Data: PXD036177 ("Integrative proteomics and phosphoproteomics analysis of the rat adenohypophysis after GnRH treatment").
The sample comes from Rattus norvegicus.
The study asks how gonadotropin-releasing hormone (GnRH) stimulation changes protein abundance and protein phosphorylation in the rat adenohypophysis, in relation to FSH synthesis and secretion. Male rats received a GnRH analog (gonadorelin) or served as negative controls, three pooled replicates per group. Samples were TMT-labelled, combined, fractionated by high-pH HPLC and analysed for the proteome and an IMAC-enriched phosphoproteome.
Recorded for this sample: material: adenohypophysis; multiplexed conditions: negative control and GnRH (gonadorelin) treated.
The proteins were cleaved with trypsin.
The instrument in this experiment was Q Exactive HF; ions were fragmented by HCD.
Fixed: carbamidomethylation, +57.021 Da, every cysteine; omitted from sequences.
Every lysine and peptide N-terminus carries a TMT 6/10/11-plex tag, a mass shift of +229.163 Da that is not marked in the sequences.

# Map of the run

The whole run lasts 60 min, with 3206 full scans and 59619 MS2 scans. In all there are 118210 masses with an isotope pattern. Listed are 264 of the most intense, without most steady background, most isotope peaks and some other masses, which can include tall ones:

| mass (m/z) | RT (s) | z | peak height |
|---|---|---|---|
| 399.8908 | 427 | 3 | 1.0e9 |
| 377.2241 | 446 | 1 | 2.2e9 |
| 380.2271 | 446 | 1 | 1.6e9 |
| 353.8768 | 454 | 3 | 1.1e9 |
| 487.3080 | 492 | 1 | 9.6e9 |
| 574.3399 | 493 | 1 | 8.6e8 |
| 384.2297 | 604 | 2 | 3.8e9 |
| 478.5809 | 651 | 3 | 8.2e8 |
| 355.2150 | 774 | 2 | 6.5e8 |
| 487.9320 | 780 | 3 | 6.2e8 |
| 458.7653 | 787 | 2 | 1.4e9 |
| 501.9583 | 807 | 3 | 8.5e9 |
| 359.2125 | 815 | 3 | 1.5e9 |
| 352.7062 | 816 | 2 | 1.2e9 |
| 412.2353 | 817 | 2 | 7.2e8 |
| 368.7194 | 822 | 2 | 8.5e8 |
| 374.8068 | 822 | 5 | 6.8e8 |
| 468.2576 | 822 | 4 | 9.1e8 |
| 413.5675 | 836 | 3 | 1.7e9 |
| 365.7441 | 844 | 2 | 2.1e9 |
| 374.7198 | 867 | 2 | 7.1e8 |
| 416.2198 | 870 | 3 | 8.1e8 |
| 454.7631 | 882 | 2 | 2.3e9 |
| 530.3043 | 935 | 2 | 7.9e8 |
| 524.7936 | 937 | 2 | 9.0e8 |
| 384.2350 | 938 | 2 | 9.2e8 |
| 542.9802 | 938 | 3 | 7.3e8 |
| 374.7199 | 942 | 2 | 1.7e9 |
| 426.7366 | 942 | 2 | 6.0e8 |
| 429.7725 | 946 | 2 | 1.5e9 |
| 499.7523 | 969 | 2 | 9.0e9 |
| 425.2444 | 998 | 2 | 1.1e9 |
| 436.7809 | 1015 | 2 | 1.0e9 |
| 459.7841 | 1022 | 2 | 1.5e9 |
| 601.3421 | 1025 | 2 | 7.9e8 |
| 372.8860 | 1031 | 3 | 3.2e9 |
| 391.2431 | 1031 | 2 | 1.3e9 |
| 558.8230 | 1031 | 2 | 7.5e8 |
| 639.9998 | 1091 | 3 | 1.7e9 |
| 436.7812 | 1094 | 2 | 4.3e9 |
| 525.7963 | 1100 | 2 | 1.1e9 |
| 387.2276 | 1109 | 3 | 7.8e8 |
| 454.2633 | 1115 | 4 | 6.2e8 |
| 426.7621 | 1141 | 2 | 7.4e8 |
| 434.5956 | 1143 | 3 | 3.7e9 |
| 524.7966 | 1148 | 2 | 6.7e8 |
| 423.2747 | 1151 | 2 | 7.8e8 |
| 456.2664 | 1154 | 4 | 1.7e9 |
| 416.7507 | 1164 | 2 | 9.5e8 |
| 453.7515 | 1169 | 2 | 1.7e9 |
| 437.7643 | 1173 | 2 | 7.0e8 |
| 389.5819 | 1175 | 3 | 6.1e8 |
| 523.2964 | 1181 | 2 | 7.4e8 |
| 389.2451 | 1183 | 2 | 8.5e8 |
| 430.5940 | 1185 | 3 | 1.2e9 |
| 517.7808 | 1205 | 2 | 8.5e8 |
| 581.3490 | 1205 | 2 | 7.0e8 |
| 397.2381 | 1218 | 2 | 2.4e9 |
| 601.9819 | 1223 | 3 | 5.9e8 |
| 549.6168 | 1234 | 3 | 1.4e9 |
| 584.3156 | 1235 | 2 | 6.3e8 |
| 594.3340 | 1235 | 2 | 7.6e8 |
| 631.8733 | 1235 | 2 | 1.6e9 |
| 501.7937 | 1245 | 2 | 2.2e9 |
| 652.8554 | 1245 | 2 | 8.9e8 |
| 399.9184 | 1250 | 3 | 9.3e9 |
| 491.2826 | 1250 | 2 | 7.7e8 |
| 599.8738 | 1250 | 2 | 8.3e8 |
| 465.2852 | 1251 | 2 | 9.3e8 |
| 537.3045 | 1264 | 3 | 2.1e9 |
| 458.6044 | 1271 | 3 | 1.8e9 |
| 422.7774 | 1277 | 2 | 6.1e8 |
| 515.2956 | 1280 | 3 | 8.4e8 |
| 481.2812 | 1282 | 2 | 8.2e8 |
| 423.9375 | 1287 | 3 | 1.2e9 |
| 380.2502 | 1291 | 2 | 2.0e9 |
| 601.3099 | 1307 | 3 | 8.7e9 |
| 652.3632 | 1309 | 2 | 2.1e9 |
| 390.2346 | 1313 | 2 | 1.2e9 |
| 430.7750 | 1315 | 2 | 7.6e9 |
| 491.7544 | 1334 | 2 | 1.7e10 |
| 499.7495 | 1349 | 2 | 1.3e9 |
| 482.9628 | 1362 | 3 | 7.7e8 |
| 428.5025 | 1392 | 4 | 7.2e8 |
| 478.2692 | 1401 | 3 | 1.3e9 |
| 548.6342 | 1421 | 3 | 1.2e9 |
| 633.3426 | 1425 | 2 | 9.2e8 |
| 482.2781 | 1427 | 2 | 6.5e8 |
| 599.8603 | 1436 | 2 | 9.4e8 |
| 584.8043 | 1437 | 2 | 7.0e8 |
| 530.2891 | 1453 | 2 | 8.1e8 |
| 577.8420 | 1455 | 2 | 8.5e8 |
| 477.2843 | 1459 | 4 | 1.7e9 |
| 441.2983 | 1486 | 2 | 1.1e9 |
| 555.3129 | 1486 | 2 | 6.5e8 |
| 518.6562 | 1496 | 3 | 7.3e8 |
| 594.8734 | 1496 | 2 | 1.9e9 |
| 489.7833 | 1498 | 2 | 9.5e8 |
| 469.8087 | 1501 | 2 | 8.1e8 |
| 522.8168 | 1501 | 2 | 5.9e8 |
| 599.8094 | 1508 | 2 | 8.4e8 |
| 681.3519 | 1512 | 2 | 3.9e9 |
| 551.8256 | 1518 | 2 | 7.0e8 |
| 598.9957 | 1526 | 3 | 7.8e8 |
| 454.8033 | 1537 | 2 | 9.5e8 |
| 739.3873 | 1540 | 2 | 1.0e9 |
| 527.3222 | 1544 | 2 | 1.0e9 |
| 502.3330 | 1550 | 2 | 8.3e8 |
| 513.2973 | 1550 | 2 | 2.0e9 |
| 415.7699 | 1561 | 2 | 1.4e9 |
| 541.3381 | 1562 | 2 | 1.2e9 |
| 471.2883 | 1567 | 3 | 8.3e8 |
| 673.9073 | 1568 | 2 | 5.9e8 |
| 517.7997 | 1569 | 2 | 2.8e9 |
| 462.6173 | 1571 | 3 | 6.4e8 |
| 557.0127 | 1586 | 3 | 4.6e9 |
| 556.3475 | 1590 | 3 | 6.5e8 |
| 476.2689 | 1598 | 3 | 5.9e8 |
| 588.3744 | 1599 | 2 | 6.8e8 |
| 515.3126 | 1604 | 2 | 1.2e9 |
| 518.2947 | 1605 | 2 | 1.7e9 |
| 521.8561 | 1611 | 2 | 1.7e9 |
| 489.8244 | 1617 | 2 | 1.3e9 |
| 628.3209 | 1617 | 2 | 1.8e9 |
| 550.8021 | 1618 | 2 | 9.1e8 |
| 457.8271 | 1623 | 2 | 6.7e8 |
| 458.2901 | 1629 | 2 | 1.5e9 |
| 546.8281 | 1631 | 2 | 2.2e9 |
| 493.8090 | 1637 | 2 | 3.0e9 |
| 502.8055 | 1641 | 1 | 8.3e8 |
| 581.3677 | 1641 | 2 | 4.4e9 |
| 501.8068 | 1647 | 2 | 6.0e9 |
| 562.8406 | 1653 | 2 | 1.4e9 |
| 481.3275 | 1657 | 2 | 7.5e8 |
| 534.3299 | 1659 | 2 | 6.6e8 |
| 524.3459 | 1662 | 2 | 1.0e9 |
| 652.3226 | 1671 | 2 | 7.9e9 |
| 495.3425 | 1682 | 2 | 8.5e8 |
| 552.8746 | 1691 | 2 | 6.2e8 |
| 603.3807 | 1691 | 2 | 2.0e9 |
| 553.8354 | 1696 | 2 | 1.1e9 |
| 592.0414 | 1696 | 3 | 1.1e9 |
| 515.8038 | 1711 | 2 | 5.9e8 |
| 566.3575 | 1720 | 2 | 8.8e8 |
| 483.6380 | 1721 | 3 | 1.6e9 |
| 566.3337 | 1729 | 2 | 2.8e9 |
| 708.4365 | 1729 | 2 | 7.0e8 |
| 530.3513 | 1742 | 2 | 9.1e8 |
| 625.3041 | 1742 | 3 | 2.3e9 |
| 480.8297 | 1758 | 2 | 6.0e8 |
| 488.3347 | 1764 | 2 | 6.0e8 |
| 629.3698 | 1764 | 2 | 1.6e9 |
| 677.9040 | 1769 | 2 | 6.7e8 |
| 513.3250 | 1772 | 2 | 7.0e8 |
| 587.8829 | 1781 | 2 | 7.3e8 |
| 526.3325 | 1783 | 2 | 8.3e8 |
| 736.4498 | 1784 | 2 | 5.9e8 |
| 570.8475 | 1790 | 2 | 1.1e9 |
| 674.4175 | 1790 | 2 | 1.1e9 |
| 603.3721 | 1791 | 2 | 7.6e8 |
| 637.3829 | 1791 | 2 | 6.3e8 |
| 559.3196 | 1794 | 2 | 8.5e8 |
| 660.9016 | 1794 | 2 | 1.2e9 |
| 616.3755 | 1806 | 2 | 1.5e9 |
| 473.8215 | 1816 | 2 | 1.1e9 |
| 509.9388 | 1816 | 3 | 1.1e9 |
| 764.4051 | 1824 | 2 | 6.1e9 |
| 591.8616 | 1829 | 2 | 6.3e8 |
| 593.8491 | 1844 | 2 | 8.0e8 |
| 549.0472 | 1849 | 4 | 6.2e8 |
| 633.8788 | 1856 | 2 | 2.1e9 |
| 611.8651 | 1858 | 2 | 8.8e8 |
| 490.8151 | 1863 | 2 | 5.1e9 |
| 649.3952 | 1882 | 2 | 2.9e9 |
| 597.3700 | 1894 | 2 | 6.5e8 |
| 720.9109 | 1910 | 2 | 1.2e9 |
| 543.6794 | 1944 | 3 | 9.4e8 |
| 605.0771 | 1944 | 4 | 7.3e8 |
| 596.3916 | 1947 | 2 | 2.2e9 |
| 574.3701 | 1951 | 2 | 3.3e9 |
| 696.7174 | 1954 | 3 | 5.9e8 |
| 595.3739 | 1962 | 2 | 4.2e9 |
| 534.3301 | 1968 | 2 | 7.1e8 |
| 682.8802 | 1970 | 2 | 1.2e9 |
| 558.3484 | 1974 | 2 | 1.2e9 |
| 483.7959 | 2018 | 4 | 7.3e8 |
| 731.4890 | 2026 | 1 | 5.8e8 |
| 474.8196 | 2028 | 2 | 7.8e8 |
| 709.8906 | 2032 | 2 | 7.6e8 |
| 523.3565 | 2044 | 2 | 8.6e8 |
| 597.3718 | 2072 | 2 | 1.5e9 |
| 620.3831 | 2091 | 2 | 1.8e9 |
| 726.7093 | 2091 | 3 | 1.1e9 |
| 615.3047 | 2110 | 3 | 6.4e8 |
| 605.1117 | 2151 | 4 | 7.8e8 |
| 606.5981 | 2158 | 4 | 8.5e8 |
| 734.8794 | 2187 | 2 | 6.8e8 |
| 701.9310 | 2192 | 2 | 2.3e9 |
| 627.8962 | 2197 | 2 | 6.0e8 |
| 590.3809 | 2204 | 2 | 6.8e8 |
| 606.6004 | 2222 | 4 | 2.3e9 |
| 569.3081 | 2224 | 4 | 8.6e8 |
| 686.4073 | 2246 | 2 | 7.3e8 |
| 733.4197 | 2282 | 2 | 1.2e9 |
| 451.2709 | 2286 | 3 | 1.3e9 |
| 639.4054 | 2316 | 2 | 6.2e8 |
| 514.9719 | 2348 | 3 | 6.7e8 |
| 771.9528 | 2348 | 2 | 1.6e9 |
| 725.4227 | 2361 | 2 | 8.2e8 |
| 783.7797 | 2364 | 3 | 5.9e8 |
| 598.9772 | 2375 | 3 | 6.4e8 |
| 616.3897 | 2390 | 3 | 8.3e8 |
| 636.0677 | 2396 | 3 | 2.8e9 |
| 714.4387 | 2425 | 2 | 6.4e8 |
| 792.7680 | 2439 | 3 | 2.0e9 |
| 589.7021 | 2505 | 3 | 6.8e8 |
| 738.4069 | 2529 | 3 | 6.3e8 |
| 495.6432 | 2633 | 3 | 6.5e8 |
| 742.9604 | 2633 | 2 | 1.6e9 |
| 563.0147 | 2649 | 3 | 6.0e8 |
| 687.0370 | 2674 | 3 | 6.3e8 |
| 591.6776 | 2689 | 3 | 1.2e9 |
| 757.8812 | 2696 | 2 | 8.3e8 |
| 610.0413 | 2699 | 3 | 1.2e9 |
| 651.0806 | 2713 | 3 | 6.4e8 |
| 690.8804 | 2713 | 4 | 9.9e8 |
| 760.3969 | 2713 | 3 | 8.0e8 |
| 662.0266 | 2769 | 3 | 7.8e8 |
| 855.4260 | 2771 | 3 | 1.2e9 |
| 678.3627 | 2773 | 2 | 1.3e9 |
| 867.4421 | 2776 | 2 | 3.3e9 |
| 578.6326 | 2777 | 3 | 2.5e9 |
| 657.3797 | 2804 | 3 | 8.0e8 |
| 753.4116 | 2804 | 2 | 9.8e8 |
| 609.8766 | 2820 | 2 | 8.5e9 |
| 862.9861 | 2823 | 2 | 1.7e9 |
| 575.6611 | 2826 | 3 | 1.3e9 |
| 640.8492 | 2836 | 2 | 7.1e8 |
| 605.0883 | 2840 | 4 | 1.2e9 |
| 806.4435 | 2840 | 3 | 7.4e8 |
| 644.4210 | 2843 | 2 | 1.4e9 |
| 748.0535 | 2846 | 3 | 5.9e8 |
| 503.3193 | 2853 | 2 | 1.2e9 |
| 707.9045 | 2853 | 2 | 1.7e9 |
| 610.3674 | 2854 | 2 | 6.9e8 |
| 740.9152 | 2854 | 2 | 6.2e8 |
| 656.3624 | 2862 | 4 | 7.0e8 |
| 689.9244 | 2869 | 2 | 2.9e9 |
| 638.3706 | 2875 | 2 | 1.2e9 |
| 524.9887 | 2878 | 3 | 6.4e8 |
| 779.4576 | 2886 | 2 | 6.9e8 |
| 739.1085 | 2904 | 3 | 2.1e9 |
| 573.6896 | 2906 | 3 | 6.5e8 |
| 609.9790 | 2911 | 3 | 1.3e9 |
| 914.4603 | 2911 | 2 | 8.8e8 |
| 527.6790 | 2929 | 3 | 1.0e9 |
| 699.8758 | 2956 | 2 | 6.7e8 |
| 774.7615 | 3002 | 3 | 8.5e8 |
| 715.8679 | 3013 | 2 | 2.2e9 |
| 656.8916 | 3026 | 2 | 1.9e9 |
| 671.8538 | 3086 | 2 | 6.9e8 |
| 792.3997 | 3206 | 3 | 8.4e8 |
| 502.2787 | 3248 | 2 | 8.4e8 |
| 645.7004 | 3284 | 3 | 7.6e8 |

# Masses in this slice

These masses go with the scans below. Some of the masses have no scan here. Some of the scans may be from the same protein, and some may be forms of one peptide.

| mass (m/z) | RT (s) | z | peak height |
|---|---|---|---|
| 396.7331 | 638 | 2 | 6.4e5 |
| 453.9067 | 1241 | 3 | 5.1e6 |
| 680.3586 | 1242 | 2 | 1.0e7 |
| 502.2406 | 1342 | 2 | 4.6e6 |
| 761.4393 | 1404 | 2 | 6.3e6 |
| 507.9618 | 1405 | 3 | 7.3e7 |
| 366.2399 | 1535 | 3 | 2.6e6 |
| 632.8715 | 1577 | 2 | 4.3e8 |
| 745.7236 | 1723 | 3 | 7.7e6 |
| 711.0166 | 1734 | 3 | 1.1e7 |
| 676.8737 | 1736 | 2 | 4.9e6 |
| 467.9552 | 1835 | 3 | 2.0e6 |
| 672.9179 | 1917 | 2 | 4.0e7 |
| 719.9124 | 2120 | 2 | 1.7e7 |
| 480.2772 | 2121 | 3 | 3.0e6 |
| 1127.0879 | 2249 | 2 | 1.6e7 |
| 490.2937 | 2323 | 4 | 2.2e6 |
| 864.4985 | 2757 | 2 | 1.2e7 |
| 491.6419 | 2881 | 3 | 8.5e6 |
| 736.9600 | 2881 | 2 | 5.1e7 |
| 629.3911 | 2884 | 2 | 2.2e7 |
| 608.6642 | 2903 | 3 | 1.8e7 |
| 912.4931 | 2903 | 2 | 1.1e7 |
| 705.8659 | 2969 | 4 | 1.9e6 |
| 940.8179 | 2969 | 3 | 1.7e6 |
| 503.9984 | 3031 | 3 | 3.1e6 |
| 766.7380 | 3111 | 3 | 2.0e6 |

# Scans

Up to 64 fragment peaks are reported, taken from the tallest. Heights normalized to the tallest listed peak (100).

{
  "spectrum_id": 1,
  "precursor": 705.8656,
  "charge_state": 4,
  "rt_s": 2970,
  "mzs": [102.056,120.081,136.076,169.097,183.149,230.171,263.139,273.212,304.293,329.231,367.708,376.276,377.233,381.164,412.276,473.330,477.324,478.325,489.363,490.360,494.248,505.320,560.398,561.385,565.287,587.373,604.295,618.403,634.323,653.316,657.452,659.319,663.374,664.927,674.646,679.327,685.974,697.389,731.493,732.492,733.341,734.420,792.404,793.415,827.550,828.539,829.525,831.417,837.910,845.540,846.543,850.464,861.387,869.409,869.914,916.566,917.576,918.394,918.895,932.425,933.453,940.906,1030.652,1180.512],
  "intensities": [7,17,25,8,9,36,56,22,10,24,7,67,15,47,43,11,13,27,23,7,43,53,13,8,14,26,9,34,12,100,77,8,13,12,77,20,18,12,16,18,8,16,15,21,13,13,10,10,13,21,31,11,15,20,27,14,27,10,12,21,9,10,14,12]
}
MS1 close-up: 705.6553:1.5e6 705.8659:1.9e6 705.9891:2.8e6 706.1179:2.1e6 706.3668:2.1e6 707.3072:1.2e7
Matched peaks:
ion	m/z
y1 +K	376.276
y2 +L	489.363
y3 +A	560.398
y4 +P	657.452
y4(2+)	329.231
y6 +GL	827.550
b3 +QDM	604.295
b4 +E	733.341
b5 +Q	861.387
b6 +A	932.425
b8 +M(ox)T	1180.512
immonium E	102.056
intact tag	230.171
Interpretation: QDMEQAM(ox)TPSEMANALGLPALK 0.85; or QDMEQAMTPSEM(ox)ANALGLPALK 0.05
The doubt is over which residue is modified.
Protein: ADP-ribosylation factor-like protein 1 (Arl1, P61212)

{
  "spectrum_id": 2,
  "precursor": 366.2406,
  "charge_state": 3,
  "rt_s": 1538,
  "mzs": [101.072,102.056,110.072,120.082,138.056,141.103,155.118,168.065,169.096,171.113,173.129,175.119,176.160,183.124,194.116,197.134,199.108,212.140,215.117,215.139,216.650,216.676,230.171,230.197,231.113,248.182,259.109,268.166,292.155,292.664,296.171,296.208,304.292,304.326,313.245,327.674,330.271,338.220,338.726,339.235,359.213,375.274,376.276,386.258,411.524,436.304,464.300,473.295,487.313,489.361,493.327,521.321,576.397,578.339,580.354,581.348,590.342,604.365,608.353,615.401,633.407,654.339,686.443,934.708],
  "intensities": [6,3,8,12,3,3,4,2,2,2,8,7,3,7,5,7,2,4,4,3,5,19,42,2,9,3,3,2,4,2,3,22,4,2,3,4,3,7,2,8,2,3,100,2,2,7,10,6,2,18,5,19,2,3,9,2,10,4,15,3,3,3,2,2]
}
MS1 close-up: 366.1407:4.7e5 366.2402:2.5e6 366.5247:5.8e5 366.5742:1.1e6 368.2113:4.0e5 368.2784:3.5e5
Matched peaks: no assignments
Interpretation: no peptide assigned

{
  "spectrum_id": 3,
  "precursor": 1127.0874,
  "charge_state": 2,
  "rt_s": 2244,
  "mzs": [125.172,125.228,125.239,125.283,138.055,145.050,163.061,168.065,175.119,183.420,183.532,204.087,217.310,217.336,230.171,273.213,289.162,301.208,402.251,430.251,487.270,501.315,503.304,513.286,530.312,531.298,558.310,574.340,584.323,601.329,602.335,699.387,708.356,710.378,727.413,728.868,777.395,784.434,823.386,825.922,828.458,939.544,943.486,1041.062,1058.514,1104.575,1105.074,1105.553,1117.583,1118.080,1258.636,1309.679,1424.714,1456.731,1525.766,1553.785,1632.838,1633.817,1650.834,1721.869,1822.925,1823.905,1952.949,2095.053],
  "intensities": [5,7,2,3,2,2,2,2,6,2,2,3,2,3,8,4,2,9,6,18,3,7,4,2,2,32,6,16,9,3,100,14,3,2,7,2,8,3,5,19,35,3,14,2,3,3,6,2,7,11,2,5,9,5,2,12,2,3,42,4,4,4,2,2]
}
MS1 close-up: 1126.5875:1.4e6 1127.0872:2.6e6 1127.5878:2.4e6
Matched peaks: no assignments
Interpretation: no peptide assigned

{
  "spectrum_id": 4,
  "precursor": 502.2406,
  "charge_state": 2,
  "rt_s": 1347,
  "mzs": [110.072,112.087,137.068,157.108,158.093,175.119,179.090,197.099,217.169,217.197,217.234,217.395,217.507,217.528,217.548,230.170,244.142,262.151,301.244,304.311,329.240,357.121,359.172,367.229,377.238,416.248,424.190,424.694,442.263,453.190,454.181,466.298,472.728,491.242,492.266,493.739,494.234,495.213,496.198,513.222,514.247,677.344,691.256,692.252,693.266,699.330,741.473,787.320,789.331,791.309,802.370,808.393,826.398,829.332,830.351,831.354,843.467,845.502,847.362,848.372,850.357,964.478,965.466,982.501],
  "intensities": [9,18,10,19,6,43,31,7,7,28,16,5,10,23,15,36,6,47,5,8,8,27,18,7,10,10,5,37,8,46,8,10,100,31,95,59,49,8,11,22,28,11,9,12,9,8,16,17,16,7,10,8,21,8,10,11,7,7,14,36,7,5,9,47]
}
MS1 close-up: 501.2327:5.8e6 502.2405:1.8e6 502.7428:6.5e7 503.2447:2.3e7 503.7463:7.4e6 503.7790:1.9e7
Matched peaks: no assignments
Interpretation: unknown

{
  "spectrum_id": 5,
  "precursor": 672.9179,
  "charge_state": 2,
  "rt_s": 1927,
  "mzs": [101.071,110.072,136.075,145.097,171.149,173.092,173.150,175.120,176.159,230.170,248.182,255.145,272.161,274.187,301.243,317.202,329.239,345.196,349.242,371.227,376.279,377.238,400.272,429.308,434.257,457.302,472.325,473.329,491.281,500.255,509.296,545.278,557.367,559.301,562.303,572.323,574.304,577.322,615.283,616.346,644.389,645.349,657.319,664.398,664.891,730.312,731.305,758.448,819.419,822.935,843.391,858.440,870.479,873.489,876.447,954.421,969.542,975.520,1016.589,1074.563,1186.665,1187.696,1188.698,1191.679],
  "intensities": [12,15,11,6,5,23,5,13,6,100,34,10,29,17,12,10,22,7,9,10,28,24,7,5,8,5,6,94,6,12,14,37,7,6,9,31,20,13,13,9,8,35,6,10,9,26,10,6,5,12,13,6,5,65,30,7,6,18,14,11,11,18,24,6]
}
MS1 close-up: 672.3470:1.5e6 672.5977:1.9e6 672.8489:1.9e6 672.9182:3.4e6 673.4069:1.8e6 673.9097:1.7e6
Matched peaks:
ion	m/z
y1 +K	376.279
y7	1016.589
b1 +V	329.239
b2 +A	400.272
b6	870.479
b7 +V	969.542
a1	301.243
parent-NH3(2+)	664.398
intact tag	230.170
Interpretation: VANELNVK 0.55
Protein: Solute carrier family 66 member 2 (Slc66a2, Q5M880), if the peptide is right

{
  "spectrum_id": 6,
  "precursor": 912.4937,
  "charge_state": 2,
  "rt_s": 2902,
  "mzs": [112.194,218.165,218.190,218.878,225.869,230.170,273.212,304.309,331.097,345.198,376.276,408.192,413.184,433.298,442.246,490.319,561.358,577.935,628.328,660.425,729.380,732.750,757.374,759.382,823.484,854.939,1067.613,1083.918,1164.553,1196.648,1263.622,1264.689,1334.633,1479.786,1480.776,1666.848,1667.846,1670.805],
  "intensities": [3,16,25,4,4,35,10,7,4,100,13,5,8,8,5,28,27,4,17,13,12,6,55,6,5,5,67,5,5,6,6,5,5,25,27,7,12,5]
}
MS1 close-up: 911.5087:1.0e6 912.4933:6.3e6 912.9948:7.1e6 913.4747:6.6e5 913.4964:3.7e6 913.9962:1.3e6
Matched peaks:
ion	m/z
y1 +K	376.276
y2 +G	433.298
y3 +G	490.319
y4 +A	561.358
y5 +V	660.425
y6 +Y	823.484
y8 +PF	1067.613
y9 +E	1196.648
y11 +PW	1479.786
b1 +D	345.198
b2 +P	442.246
b3 +W	628.328
b4 +E	757.374
b7 +PFY	1164.553
b8 +V	1263.622
a4	729.380
int. PFY	408.192
int. PWE	413.184
intact tag	230.170
Interpretation: DPWEPFYVAGGK 0.99
Protein: Beta-1,4-glucuronyltransferase 1 (B4gat1, D3ZHA1)

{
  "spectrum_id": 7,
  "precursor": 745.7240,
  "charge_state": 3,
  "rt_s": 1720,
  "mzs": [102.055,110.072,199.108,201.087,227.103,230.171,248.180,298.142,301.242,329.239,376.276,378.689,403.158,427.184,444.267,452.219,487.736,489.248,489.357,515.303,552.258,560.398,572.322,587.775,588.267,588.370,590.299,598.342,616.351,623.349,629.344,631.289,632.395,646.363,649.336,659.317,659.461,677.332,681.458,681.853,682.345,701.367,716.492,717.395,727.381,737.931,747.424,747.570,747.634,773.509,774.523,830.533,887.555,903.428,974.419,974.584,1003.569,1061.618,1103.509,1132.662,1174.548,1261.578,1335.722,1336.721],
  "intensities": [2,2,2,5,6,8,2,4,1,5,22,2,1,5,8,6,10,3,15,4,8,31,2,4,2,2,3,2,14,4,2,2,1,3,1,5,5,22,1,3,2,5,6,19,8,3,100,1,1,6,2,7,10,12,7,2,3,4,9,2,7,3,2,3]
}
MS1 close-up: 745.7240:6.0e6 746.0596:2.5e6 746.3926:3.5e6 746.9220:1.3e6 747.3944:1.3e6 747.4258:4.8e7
Matched peaks:
ion	m/z
y1 +K	376.276
y2 +L	489.357
y3 +A	560.398
y4 +V	659.461
y5 +G	716.492
y6 +G	773.509
y7 +G	830.533
y8 +G	887.555
y9 +S	974.584
y10 +S	1061.618
y11 +A	1132.662
b3 +GSD	489.248
b4 +T	590.299
b5 +S	677.332
b7 +PE	903.428
b9 +AE	1103.509
b10 +A	1174.548
b11 +S	1261.578
b5-H2O	659.317
a5	649.336
int. PEA	298.142
int. PEAE	427.184
immonium E	102.055
intact tag	230.171
Interpretation: GSDTSPEAEASSGGGGVALK 0.99
Protein: Large neutral amino acids transporter small subunit 2 (Slc7a8, Q9WVR6)

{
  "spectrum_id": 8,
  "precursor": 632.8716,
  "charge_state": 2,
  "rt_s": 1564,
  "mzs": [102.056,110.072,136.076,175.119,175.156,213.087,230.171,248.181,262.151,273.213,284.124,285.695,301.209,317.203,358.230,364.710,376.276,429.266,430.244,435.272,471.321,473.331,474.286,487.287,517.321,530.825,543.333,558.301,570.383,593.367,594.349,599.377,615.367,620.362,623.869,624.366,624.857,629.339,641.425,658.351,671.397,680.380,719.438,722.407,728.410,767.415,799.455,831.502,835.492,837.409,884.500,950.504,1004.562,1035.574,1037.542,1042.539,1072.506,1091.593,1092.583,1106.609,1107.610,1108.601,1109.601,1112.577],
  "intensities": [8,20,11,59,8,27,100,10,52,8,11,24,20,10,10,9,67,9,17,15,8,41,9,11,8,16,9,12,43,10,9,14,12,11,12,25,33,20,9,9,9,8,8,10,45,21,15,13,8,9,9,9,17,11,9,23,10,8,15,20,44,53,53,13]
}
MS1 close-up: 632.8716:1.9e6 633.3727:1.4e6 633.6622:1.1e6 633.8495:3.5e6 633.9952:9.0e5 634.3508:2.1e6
Matched peaks:
ion	m/z
y1 +K	376.276
y3 +SM	594.349
y4 +Q	722.407
y5 +I	835.492
b1 +A	301.209
b2 +E	430.244
b3 +I	543.333
b4 +Q	671.397
a1	273.213
parent-H2O(2+)	623.869
parent-NH3(2+)	624.366
immonium E	102.056
intact tag	230.171
Interpretation: AEIQSMK 0.95
Protein: Guided entry of tail-anchored proteins factor 1 (Get1, Q6P6S5)
Likely co-fragmented peptide: QLQEAAGDPDAPPK, 3+, precursor 632.35. Ions: y2 473.331, y3 570.383, b3 599.377, b4 728.410, b5 799.455, b8 1042.539

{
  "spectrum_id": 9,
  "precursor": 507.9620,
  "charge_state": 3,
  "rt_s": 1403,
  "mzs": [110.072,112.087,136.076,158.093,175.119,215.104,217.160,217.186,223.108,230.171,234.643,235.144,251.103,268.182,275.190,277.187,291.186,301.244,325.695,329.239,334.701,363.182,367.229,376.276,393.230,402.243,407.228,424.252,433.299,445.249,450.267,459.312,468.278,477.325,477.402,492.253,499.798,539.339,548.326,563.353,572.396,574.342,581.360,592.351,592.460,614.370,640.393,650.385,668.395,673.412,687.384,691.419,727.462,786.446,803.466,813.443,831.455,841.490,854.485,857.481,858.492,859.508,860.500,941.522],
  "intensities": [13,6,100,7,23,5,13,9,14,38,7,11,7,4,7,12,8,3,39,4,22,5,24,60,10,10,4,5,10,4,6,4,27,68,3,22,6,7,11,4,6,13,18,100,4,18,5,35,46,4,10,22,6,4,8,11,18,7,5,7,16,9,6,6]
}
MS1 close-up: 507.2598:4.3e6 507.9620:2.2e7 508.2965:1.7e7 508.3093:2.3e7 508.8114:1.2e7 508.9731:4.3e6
Matched peaks:
ion	m/z
y1 +K	376.276
y2 +T	477.325
y3 +D	592.351
y4 +V	691.419
y5 +Y	854.485
y6 +S	941.522
b1 +H	367.229
b2 +T	468.278
b2(2+)	234.643
b3 +L	581.360
b3(2+)	291.186
b4 +S	668.395
b4(2+)	334.701
b5 +Y	831.455
y2-H2O	459.312
y3-H2O	574.342
y4-H2O	673.412
b2-H2O	450.267
b3-H2O	563.353
b4-H2O	650.385
b4-H2O(2+)	325.695
b5-H2O	813.443
b5-H2O(2+)	407.228
a5	803.466
int. VD	215.104
int. SY-CO	223.108
int. SY	251.103
immonium H	110.072
immonium Y	136.076
intact tag	230.171
Interpretation: HTLSYVDTK 0.99
Protein: Succinate dehydrogenase [ubiquinone] flavoprotein subunit, mitochondrial (Sdha, Q920L2)

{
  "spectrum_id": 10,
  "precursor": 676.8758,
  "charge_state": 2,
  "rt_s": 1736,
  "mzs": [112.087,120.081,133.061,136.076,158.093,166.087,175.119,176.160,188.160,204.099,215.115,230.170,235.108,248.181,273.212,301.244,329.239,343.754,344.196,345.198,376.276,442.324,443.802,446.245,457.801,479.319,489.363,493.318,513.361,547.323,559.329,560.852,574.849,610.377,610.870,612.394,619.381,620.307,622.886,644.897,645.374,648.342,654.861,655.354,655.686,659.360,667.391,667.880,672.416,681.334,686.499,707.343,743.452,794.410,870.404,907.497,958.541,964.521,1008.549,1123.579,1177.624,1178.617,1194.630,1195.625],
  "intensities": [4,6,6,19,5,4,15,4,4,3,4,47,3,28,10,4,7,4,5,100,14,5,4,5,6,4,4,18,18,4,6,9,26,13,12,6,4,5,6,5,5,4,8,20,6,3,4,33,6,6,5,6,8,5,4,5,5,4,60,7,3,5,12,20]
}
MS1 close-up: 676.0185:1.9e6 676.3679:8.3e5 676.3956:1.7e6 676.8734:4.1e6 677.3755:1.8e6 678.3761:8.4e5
Matched peaks:
ion	m/z
y1 +R	175.119
y7	681.334
y8 +I	794.410
y9 +I	907.497
y10 +T	1008.549
b1 +N(deam)	345.198
b2 +T	446.245
b3 +I	559.329
b4 +I	672.416
b5 +A	743.452
b8 +TGG	958.541
b10 +YG	1178.617
y1-NH3	158.093
y2-NH3	215.115
immonium R-NH3	112.087
immonium Y	136.076
intact tag	230.170
Interpretation: N(deam)TIIATGGYGR 0.99
Protein: Succinate dehydrogenase [ubiquinone] flavoprotein subunit, mitochondrial (Sdha, Q920L2)

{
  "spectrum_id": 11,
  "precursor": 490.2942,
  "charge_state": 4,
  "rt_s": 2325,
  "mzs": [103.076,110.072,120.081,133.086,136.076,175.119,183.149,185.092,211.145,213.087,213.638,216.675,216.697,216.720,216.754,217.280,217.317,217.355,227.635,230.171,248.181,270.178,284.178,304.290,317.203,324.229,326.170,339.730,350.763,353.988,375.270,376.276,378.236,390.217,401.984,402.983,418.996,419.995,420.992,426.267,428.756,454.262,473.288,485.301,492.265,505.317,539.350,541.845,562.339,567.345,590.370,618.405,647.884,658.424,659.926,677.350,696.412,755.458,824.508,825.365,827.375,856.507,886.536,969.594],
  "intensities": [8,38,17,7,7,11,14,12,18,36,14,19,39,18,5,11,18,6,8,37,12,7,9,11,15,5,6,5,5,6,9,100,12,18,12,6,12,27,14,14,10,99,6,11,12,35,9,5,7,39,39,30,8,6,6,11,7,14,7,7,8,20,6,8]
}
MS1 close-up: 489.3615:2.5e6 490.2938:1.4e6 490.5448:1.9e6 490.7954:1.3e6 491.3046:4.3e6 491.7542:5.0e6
Matched peaks:
ion	m/z
y1 +K	376.276
y2 +E	505.317
y3 +L	618.405
y4 +H	755.458
y4(2+)	378.236
y5 +T	856.507
y5(2+)	428.756
y6 +I	969.594
y6(2+)	485.301
y7(2+) +I	541.845
y8(2+) +P	590.370
y9(2+) +D	647.884
y10(2+) +P	696.412
b1 +S	317.203
b2 +H	454.262
b2(2+)	227.635
b3 +L	567.345
b3(2+)	284.178
b5(2+) +PD	390.217
a2	426.267
a3	539.350
int. LP-CO	183.149
int. PD-CO	185.092
int. LP	211.145
int. PD	213.087
int. PII	324.229
int. LPD	326.170
int. PIITH	562.339
immonium H	110.072
intact tag	230.171
Interpretation: SHLPDPIITHLEK 0.99
Protein: Vacuolar protein sorting 13 homolog B (Vps13b, A0A8I5Y7Q0)

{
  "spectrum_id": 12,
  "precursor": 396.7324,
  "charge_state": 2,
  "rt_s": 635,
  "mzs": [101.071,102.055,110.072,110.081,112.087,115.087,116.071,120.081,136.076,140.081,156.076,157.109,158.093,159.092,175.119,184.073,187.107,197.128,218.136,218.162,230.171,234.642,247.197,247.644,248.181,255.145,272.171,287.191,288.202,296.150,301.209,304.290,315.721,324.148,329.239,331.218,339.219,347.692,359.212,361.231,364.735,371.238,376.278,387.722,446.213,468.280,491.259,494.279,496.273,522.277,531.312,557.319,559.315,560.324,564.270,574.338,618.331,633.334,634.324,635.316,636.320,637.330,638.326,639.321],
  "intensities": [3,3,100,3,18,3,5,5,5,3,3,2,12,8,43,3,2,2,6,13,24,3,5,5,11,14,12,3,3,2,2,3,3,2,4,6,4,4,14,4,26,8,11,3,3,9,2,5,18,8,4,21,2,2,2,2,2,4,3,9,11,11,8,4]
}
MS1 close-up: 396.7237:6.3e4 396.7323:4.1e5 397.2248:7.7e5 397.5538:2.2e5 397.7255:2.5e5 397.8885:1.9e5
Matched peaks: no assignments
Interpretation: no peptide assigned

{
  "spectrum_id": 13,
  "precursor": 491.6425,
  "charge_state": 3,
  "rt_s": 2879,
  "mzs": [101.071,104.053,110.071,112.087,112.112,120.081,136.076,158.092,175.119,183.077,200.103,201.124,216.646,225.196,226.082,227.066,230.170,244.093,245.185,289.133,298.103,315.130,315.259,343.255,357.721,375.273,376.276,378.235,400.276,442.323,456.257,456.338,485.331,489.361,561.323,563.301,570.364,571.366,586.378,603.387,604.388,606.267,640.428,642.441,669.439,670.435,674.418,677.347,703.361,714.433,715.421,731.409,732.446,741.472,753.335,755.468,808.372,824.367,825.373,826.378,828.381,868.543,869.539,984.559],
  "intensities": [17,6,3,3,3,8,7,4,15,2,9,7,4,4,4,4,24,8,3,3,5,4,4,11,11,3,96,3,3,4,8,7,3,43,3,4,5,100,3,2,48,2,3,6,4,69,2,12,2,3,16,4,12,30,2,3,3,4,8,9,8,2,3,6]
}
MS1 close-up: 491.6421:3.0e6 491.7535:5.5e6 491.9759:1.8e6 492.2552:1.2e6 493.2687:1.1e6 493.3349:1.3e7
Matched peaks:
ion	m/z
y1 +K	376.276
y2 +L	489.361
y2(2+)	245.185
y3 +D	604.388
y4 +Q	732.446
b1 +I	343.255
b2 +L	456.338
b3 +D	571.366
b4 +V	670.435
b5 +A	741.472
b6 +Q	869.539
b7 +D	984.559
y3-H2O	586.378
y4-H2O	714.433
y4-NH3	715.421
y4-H2O(2+)	357.721
a1	315.259
a4	642.441
int. AQ	200.103
int. QD	244.093
int. AQD	315.130
immonium Q	101.071
intact tag	230.170
Interpretation: ILDVAQDLK 0.99
Protein: CCR4-NOT transcription complex, subunit 1 (Cnot1, G3V7M0)

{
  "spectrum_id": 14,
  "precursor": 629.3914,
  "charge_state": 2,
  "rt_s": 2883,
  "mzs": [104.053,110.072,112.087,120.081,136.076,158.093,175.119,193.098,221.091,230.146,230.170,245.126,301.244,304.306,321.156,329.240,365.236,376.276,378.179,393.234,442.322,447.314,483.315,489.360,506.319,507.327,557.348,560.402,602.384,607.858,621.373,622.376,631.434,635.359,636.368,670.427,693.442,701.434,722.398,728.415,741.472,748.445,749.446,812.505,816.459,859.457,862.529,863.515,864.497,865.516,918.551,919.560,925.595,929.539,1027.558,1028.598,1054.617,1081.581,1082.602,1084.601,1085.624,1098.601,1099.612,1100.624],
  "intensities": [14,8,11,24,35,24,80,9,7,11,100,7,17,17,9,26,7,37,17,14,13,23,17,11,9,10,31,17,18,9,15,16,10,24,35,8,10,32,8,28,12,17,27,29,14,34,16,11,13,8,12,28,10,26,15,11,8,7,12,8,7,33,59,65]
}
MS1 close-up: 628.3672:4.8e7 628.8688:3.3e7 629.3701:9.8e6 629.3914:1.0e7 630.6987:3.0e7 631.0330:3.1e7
Matched peaks:
ion	m/z
y1 +R	175.119
y7	701.434
y8 +D	816.459
y9 +I	929.539
b1 +V	329.240
b2 +I	442.322
b3 +D	557.348
b4 +L	670.427
b5 +A	741.472
b6 +A	812.505
b7 +L	925.595
y1-NH3	158.093
y2-NH3	245.126
a1	301.244
immonium R-NH3	112.087
intact tag	230.170
Interpretation: VIDLAALASR 0.99
Protein: CCR4-NOT transcription complex, subunit 1 (Cnot1, G3V7M0)

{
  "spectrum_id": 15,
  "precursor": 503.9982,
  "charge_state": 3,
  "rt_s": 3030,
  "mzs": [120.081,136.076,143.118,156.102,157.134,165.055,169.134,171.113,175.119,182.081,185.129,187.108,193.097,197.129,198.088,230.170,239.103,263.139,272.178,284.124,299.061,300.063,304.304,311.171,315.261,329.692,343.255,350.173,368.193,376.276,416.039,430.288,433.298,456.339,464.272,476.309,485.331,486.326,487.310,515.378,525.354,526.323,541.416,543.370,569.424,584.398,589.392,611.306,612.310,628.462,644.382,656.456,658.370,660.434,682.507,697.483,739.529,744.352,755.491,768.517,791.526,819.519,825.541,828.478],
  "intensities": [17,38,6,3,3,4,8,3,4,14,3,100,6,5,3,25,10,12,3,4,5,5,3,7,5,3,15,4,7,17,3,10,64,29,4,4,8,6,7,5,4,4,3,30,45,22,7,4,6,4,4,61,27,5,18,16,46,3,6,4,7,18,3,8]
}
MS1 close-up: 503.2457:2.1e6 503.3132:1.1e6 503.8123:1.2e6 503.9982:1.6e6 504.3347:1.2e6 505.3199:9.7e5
Matched peaks: no assignments
Interpretation: no confident match

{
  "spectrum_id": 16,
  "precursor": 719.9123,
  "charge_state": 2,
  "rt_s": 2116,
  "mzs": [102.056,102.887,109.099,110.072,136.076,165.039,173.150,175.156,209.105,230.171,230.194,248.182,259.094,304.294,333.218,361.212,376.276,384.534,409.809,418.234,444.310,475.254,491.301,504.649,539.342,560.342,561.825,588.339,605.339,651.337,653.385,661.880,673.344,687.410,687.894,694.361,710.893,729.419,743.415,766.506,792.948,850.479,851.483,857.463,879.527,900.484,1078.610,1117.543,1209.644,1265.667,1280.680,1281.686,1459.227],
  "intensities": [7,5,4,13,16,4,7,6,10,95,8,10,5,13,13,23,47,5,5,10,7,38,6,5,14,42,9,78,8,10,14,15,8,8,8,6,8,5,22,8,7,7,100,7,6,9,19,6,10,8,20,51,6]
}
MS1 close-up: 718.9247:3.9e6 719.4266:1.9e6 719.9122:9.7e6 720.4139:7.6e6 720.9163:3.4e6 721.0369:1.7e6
Matched peaks:
ion	m/z
y1 +K	376.276
y2 +Y	539.342
y3 +N	653.385
y5 +PT	851.483
y8 +GGI	1078.610
b1 +M	361.212
b2 +G	418.234
b3 +G	475.254
b4 +I	588.339
b7 +PTN	900.484
a1	333.218
a4	560.342
immonium Y	136.076
intact tag	230.171
Interpretation: MGGIPTNYK 0.99
Protein: Succinate dehydrogenase [ubiquinone] flavoprotein subunit, mitochondrial (Sdha, Q920L2)

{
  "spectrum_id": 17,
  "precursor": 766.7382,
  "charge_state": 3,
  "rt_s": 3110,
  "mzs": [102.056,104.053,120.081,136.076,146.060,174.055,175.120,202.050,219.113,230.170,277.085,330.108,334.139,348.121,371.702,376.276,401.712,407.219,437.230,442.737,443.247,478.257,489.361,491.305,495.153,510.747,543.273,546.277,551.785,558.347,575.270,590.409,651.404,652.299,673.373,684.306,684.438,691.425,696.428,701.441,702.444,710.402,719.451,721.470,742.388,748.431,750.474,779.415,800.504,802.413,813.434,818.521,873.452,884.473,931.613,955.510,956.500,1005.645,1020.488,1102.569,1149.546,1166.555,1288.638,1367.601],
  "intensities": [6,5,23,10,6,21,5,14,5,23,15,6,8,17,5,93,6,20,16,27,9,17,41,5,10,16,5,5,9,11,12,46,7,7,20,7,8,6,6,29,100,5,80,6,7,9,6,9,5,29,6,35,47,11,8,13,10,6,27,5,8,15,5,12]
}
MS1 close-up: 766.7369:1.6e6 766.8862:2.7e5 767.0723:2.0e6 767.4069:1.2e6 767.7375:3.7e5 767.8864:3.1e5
Matched peaks:
ion	m/z
y1 +K	376.276
y2 +L	489.361
y3 +T	590.409
y4 +E	719.451
y5 +V	818.521
y6 +L	931.613
b4	558.347
b5 +D	673.373
b6 +E	802.413
b7 +A	873.452
b8 +M(ox)	1020.488
b10 +EW(diox)	1367.601
y4-H2O	701.441
y5-H2O	800.504
int. M(ox)E	277.085
int. EW(diox)-H2O	330.108
int. EW(diox)	348.121
int. M(ox)EW(diox)	495.153
immonium E	102.056
immonium M	104.053
intact tag	230.170
Interpretation: GTGLDEAM(ox)EW(diox)LVETLK 0.90
Protein: ADP-ribosylation factor-like protein 1 (Arl1, P61212)

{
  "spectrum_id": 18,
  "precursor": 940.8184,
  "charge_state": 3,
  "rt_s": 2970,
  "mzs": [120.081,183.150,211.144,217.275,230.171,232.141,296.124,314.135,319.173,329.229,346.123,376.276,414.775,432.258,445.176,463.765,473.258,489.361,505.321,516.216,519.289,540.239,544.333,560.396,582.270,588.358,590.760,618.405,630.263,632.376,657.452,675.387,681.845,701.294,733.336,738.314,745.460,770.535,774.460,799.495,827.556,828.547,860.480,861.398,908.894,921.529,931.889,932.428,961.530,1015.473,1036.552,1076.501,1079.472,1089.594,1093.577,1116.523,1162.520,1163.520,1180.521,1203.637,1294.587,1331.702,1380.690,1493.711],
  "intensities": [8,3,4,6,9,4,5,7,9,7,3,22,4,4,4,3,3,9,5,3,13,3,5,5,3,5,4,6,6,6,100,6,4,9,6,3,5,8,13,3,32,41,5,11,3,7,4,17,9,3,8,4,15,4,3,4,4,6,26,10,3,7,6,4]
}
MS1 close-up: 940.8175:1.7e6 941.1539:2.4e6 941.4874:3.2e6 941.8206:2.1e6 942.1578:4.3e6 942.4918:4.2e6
The same neutral mass as scan 1, in a different charge state and at about the same time. The peaks in common include scan 1's b6, b8, y1, y2, y3, y4, y4(2+) and y6.
Matched peaks:
ion	m/z
y1 +K	376.276
y2 +L	489.361
y3 +A	560.396
y4 +P	657.452
y4(2+)	329.229
y5 +L	770.535
y6 +G	827.556
b2 +QD	473.258
b4 +ME	733.336
b5 +Q	861.398
b6 +A	932.428
b7 +M(ox)	1079.472
b8 +T	1180.521
b7-CH4SO	1015.473
b8-CH4SO	1116.523
int. LP-CO	183.150
int. LP	211.144
int. PSE-H2O	296.124
int. PSE	314.135
int. PSEM	445.176
int. PSEMA	516.216
intact tag	230.171
Interpretation: QDMEQAM(ox)TPSEMANALGLPALK 0.99
Protein: ADP-ribosylation factor-like protein 1 (Arl1, P61212)

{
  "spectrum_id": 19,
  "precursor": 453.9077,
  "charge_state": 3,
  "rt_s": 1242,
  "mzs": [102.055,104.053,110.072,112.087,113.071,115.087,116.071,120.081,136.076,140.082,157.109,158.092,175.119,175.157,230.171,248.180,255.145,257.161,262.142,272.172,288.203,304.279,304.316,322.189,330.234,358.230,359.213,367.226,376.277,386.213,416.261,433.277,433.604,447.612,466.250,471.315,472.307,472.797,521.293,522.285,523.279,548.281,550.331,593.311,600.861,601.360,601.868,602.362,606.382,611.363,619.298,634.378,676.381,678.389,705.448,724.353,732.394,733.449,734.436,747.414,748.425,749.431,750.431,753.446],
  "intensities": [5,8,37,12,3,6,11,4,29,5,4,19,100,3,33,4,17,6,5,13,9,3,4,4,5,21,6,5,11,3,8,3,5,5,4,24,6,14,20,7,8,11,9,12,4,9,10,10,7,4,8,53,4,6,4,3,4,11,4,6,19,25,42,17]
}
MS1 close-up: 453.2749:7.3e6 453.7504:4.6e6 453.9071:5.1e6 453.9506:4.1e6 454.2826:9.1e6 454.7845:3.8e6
Matched peaks:
ion	m/z
y1 +R	175.119
y2 +P	272.172
y3 +N	386.213
y4 +H	523.279
y4(2+)	262.142
b1 +E	359.213
b2 +Y	522.285
b3 +A	593.311
b4 +M	724.353
y1-H2O	157.109
y1-NH3	158.092
y2-NH3	255.145
immonium E	102.055
immonium M	104.053
immonium H	110.072
immonium R-NH3	112.087
immonium Y	136.076
intact tag	230.171
Interpretation: EYAMLHNPR 0.99
Protein: [histone H3]-lysine(27) N-trimethyltransferase (Ezh1, F1LZH3)

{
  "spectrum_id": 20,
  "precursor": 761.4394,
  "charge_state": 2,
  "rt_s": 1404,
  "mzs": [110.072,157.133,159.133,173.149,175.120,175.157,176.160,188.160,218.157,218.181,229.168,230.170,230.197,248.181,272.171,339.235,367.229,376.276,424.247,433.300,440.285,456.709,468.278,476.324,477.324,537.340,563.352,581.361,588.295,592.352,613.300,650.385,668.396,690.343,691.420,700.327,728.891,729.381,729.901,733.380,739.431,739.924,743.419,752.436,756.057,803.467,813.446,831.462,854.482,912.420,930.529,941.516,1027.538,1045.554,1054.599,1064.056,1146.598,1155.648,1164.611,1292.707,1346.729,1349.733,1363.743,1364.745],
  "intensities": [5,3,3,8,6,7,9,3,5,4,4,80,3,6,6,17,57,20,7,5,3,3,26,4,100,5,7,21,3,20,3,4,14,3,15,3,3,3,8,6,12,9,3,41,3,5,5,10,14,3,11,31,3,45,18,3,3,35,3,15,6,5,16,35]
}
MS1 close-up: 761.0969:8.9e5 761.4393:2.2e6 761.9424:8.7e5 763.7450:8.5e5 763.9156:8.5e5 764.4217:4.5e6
The same neutral mass as scan 9, at another charge and at about the same time. Recurring here: scan 9's b4, b5, y1, y2, y3, y4, y5 and y6.
Matched peaks:
ion	m/z
y1 +K	376.276
y2 +T	477.324
y3 +D	592.352
y4 +V	691.420
y5 +Y	854.482
y6 +S	941.516
y7 +L	1054.599
y8 +T	1155.648
b1 +H	367.229
b2 +T	468.278
b3 +L	581.361
b4 +S	668.396
b5 +Y	831.462
b6 +V	930.529
b7 +D	1045.554
b8 +T	1146.598
b3-H2O	563.352
b4-H2O	650.385
b5-H2O	813.446
b7-H2O	1027.538
a1	339.235
a2	440.285
a5	803.467
parent-H2O(2+)	752.436
immonium H	110.072
intact tag	230.170
Interpretation: HTLSYVDTK 0.99
Protein: Succinate dehydrogenase [ubiquinone] flavoprotein subunit, mitochondrial (Sdha, Q920L2)

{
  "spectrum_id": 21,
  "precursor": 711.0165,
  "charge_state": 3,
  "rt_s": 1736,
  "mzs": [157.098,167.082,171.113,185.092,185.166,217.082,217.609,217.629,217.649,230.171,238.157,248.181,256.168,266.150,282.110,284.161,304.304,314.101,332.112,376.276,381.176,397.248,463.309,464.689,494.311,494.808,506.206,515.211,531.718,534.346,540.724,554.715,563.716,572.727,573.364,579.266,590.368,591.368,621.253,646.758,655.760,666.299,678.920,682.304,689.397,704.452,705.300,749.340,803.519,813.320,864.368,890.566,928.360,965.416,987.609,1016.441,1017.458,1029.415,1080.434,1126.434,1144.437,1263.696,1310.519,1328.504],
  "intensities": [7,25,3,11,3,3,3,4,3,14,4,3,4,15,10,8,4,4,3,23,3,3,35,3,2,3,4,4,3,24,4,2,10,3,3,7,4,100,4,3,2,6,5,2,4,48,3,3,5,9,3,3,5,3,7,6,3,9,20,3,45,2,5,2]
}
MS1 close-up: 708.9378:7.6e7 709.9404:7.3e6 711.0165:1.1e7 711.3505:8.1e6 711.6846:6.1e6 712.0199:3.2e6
Matched peaks:
ion	m/z
y1 +K	376.276
y2 +S	463.309
y3 +A	534.346
y4 +G	591.368
y5 +L	704.452
y6 +V	803.519
y8 +PS	987.609
y8(2+)	494.311
b3 +M(ox)SD	579.266
b4 +S	666.299
b6 +M(ox)D	928.360
b7 +T	1029.415
b8 +D	1144.437
b5-CH4SO	749.340
b6-CH4SO	864.368
b7-CH4SO	965.416
b8-CH4SO	1080.434
b8-H2O	1126.434
b10-H2O	1310.519
int. PS-CO	157.098
int. PS-H2O	167.082
int. LG	171.113
int. PS	185.092
int. DT	217.082
int. PSV-H2O	266.150
int. PSV	284.161
int. DTD-H2O	314.101
int. DTD	332.112
int. PSVL	397.248
intact tag	230.171
y8(2+)+i	494.808
Interpretation: M(ox)SDSM(ox)DTDPSVLGASK 0.99
Protein: Ras-related protein Rab-3B (Rab3b, Q63941)

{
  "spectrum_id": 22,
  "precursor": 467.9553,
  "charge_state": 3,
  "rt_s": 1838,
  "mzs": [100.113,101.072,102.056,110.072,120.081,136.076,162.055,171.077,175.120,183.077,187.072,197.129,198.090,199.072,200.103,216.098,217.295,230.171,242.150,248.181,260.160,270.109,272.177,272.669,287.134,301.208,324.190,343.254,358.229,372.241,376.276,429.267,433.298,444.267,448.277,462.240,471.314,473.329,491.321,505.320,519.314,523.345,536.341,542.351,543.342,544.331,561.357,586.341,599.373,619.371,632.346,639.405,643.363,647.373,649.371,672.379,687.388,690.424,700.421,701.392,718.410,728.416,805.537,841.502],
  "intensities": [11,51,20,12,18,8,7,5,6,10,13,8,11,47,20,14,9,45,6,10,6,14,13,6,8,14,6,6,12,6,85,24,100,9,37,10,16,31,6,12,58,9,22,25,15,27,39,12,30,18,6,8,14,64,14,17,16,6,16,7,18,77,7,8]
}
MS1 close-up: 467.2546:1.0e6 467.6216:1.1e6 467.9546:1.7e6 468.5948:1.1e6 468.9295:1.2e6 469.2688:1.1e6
Matched peaks:
ion	m/z
y1 +K	376.276
y2 +G	433.298
y3 +Q	561.357
b1 +Q	358.229
b2 +A	429.267
b3 +L	542.351
b4 +G	599.373
b5 +E	728.416
b6 +L	841.502
y3-H2O	543.342
y3-NH3	544.331
y3-NH3(2+)	272.669
a5	700.421
int. ALG	242.150
immonium Q	101.072
immonium E	102.056
intact tag	230.171
Interpretation: QALGELQGK 0.99
Protein: FAD synthase (rCG_62600, A6J6F7)

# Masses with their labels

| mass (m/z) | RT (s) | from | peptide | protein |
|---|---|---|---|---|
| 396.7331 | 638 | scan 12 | no label | - |
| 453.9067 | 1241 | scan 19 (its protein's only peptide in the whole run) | EYAMLHNPR | Ezh1 (rests on one peptide) |
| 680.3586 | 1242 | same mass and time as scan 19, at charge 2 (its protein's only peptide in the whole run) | EYAMLHNPR | Ezh1 (rests on one peptide) |
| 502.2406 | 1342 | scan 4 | no label | - |
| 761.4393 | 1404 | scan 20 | HTLSYVDTK | Sdha |
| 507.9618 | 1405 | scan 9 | HTLSYVDTK | Sdha |
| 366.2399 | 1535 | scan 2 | no label | - |
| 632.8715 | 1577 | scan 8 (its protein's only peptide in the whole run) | AEIQSMK | Get1 (rests on one peptide) |
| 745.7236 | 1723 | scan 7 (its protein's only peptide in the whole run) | GSDTSPEAEASSGGGGVALK | Slc7a8 (rests on one peptide) |
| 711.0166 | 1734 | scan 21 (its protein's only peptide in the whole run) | M(ox)SDSM(ox)DTDPSVLGASK | Rab3b (rests on one peptide) |
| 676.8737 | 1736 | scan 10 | N(deam)TIIATGGYGR | Sdha |
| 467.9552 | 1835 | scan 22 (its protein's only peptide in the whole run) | QALGELQGK | FAD synthase (A6J6F7) (rests on one peptide) |
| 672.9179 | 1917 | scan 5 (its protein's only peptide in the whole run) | VANELNVK (uncertain) | Slc66a2, if the peptide is right (rests on one peptide) |
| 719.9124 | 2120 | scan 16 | MGGIPTNYK | Sdha |
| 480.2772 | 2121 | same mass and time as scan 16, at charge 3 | MGGIPTNYK | Sdha |
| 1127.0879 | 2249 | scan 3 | no label | - |
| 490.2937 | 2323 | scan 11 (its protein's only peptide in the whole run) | SHLPDPIITHLEK | Vps13b (rests on one peptide) |
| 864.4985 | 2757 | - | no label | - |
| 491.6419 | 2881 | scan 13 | ILDVAQDLK | Cnot1 |
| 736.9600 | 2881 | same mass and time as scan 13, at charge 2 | ILDVAQDLK | Cnot1 |
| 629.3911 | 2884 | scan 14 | VIDLAALASR | Cnot1 |
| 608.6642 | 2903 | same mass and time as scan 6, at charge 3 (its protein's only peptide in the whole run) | DPWEPFYVAGGK | B4gat1 (rests on one peptide) |
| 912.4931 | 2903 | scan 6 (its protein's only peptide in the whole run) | DPWEPFYVAGGK | B4gat1 (rests on one peptide) |
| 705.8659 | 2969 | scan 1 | QDMEQAM(ox)TPSEMANALGLPALK (site uncertain) | Arl1 |
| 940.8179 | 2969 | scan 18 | QDMEQAM(ox)TPSEMANALGLPALK | Arl1 |
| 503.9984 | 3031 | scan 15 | no label | - |
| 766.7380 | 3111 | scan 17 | GTGLDEAM(ox)EW(diox)LVETLK | Arl1 |

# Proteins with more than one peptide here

- Scans 1, 17 and 18: 2 peptides of ADP-ribosylation factor-like protein 1 (Arl1, P61212). These scans cover residues 128-149 and 163-178 of its 181 residues.
- Scans 9, 10, 16 and 20: 3 peptides of Succinate dehydrogenase [ubiquinone] flavoprotein subunit, mitochondrial (Sdha, Q920L2). These scans cover residues 243-253, 402-410 and 617-625 of its 656 residues.
- Scans 13 and 14: 2 peptides of CCR4-NOT transcription complex, subunit 1 (Cnot1, G3V7M0). These scans cover residues 560-568 and 582-591 of its 2376 residues.